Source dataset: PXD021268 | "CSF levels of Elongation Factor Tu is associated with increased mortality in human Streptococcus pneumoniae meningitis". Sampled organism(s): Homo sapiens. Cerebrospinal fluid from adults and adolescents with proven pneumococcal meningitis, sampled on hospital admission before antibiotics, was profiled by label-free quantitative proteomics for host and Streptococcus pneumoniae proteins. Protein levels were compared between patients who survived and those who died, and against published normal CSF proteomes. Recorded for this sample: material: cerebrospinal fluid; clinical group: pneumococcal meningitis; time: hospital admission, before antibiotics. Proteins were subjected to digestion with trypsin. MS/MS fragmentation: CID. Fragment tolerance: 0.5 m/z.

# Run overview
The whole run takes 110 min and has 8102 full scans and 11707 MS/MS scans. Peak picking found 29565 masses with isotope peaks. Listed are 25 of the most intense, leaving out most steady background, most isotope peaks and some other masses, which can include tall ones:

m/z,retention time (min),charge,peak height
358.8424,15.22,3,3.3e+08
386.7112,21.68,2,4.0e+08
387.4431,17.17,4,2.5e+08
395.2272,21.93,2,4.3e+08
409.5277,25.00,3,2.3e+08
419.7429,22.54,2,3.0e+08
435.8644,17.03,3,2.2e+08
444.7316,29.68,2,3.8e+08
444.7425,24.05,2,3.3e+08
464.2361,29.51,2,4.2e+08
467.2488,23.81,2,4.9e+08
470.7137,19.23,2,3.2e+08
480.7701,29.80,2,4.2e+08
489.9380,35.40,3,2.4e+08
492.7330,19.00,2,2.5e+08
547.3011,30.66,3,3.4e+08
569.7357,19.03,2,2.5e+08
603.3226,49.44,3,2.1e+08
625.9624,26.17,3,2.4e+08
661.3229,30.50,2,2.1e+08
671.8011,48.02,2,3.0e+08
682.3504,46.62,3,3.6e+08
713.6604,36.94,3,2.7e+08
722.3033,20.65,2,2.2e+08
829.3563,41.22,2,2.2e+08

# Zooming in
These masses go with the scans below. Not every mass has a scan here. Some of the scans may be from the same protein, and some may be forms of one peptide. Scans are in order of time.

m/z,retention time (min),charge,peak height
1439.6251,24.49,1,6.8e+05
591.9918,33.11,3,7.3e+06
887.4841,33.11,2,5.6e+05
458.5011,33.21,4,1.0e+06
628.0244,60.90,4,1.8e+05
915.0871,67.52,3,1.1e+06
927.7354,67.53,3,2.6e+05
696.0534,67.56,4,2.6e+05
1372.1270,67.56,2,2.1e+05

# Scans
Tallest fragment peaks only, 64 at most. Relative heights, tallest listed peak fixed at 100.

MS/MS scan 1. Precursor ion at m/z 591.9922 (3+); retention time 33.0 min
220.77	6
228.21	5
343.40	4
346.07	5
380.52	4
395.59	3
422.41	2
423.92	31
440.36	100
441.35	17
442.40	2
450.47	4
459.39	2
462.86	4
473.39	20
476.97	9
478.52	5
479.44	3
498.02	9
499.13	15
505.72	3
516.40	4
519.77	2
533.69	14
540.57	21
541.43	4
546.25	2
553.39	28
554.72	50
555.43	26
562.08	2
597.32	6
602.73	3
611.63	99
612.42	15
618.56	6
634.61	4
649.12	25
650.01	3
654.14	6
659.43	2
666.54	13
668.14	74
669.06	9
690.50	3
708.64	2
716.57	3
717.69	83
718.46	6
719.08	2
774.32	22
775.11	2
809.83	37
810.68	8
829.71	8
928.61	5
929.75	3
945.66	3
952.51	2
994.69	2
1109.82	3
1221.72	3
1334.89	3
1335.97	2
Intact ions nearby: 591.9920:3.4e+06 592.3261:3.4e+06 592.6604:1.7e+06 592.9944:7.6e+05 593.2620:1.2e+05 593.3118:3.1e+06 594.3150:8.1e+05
Potential peptides:
1. GVALHRPDVYLLPPAR (99%)
Source protein: Immunoglobulin heavy constant mu (IGHM, P01871) (or a close relative)
Peak labels: y4++ = 220.77, y3 = 343.40, y4-H2O = 422.41, b8++ = 423.92, y4 = 440.36, y4 13C = 441.35, b9++ = 473.39, y5 = 553.39, b10++ = 554.72, b11++ = 611.63, b6 = 634.61, y11++ = 649.12, y6 = 666.54, b12++ = 668.14, b13++ = 716.57, y12++ = 717.69, y13++ = 774.32, y14++ = 809.83, y7 = 829.71, y8 = 928.61, y8 13C = 929.75, b9 = 945.66, b11 = 1221.72, b12 = 1334.89, b12 13C = 1335.97

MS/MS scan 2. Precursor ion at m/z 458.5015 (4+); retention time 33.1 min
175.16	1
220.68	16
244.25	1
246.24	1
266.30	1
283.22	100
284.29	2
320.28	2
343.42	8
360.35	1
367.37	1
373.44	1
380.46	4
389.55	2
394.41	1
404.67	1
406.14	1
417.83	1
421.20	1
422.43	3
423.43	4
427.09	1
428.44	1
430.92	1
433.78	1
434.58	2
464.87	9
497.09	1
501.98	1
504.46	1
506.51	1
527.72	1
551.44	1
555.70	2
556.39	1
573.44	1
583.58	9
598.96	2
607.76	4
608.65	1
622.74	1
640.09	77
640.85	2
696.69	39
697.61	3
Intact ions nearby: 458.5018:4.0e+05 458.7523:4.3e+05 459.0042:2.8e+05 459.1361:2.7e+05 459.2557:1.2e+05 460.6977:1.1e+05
Potential peptides:
1. [+57.0215]-GVALHRPDVYLLPPAR (50%)
2. GVALH[+57.0215]RPDVYLLPPAR (20%)
3. GVALHRPD[+57.0215]VYLLPPAR (5%)
The site of the modification is ambiguous.
Source protein: Immunoglobulin heavy constant mu (IGHM, P01871) (or a close relative), if the peptide is right
Peak labels for the first candidate: y4++ = 220.68, y3 = 343.42, b10+++ = 389.55, y8++ or b12+++ = 464.87, b10++ = 583.58, b11++ = 640.09, b12++ = 696.69

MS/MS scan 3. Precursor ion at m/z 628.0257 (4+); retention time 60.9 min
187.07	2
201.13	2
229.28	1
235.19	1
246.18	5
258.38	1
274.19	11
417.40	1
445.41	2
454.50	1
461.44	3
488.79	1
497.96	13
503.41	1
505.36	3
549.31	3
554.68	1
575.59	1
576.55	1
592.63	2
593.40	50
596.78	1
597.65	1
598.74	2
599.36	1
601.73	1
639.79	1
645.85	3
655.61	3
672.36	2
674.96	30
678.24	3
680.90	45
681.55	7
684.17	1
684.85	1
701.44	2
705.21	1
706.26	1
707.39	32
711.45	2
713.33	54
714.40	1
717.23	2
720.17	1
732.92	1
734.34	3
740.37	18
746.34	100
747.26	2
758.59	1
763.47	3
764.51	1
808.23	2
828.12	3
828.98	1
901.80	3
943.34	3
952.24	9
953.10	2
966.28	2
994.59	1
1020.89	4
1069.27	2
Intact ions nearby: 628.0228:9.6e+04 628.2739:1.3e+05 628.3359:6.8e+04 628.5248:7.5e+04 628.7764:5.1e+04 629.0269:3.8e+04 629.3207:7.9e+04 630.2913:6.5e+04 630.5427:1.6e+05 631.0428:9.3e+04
Potential peptides:
1. SWVPHTFESELSDPVELLVAES plus a calcium ion in place of two protons (+37.947 Da), site not determined (40%)
Source protein: Alpha-1B-glycoprotein (A1BG, P04217), if the peptide is right
Peak labels: a2 = 246.18, b2 = 274.19, y19++ = 1069.27

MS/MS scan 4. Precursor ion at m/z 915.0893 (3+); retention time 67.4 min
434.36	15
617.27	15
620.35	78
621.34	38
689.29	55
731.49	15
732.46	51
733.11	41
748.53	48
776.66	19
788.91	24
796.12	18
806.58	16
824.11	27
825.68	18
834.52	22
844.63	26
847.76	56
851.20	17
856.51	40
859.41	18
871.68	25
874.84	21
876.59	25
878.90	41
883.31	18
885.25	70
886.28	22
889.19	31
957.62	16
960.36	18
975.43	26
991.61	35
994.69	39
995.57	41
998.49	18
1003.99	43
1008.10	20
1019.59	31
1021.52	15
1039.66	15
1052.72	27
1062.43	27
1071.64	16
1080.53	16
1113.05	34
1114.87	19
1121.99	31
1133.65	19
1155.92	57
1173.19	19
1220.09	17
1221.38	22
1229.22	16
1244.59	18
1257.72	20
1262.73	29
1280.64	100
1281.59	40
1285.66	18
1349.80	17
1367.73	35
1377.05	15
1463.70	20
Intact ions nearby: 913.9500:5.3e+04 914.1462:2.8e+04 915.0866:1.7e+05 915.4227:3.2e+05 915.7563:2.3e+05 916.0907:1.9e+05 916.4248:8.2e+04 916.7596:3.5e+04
Potential peptides:
1. ESATITC[+57.0215]LVTGFSPADVFVQWMQR (99%)
Source protein: Immunoglobulin heavy constant mu (IGHM, P01871) (or a close relative)
Peak labels: y3 = 434.36, y4 = 620.35, y4 13C = 621.34, y5-NH3 = 731.49, y12++ = 732.46, y5 = 748.53, y14++ = 834.52, y6 = 847.76, b8 = 876.59, y15++ = 885.25, b9-H2O = 957.62, b9 = 975.43, y7 = 994.69, b19++ = 998.49, y19++ = 1121.99, b11 = 1133.65, b21++ = 1155.92, b22++ = 1221.38, y10-NH3 or b12-H2O = 1262.73, b12 = 1280.64, b12 13C = 1281.59, b13-H2O = 1349.80, b13 = 1367.73, y12 = 1463.70

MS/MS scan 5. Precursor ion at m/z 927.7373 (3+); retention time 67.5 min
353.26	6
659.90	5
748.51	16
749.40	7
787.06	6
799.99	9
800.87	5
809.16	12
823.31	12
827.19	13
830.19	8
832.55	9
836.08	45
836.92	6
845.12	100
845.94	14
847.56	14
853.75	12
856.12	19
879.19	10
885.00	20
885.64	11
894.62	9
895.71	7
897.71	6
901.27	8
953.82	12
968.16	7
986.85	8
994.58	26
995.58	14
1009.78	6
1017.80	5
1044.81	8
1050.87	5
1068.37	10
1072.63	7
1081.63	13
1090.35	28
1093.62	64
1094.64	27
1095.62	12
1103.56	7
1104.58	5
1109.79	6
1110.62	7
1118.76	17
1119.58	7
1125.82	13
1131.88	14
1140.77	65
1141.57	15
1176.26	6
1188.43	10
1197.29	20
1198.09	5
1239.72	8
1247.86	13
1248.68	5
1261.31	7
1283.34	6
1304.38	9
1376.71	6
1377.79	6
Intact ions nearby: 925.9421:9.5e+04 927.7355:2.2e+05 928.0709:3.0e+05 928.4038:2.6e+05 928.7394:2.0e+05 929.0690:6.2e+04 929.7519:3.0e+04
Relative to scan 4, this peptide measures about 37.94 Da heavier. The peaks in common include that scan's y5, y6 and y7. Moved by the same mass, divided by the ion's charge: scan 4's b19++ to 1017.80, y14++ to 853.75, y19++ to 1140.77.
Potential peptides:
1. ESATITC[+57.0215]LVTGFSPADVFVQWMQR with a calcium ion in place of two protons (+37.947 Da); the site is not settled (90%)
Source protein: Immunoglobulin heavy constant mu (IGHM, P01871) (or a close relative)
Peak labels: y5 = 748.51, y5 13C = 749.40, b16-H2O++ = 836.08, b16++ = 845.12, y6 = 847.56, y14++ = 853.75, b17-H2O++ = 885.64, b17++ = 894.62, y16++ = 953.82, b18++ = 968.16, y7 = 994.58, y7 13C = 995.58, b19++ = 1017.80, b20-H2O++ = 1072.63, y18++ = 1090.35, y8 = 1093.62, y8 13C = 1094.64, y19++ = 1140.77, y20++ = 1197.29, y21++ = 1247.86, y22++ = 1283.34, b23++ = 1304.38

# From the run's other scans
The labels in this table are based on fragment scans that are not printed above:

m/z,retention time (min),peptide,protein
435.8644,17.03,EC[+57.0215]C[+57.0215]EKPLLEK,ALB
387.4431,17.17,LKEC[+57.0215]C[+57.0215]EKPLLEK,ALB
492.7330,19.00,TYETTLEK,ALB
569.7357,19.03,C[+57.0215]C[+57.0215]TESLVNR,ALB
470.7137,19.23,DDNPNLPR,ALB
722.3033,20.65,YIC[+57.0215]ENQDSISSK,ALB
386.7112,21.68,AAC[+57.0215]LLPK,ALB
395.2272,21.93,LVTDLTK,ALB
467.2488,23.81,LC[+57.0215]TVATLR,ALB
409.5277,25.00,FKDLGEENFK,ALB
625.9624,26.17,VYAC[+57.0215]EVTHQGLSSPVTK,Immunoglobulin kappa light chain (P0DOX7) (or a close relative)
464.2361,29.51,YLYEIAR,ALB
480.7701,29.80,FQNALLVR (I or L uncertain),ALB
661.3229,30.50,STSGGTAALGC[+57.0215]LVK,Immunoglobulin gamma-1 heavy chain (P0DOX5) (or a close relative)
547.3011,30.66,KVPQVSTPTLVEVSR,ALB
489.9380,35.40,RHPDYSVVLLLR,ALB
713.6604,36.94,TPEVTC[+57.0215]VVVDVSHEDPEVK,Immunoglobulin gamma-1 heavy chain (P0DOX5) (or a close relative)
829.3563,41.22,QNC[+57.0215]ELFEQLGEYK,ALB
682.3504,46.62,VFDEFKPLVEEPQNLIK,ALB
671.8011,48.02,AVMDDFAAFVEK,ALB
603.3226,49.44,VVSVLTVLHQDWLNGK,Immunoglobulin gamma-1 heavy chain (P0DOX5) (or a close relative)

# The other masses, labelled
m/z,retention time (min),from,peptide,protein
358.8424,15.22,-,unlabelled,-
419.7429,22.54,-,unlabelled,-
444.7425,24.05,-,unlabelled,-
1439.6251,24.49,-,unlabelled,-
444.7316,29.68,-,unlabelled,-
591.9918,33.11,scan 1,GVALHRPDVYLLPPAR,IGHM (or a close relative)
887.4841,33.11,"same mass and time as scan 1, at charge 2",GVALHRPDVYLLPPAR,IGHM (or a close relative)
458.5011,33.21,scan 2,[+57.0215]-GVALHRPDVYLLPPAR (only a guess),"IGHM (or a close relative), if the peptide is right"
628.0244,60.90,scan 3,"SWVPHTFESELSDPVELLVAES plus a calcium ion in place of two protons (+37.947 Da), site not determined (only a guess)","A1BG, if the peptide is right"
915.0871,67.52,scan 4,ESATITC[+57.0215]LVTGFSPADVFVQWMQR,IGHM (or a close relative)
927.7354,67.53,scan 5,ESATITC[+57.0215]LVTGFSPADVFVQWMQR + a calcium ion in place of two protons (+37.947 Da) (site open),IGHM (or a close relative)
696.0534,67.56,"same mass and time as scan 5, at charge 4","ESATITC[+57.0215]LVTGFSPADVFVQWMQR plus a calcium ion in place of two protons (+37.947 Da), site not determined",IGHM (or a close relative)
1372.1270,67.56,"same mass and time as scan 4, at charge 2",ESATITC[+57.0215]LVTGFSPADVFVQWMQR,IGHM (or a close relative)

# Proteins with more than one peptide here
- Scans 1, 4 and 5: 2 peptides of Immunoglobulin heavy constant mu (IGHM, P01871). These scans cover residues 323-338 and 345-368 of its 474 residues. Each could also come from a close relative. Scan 2 may belong here too.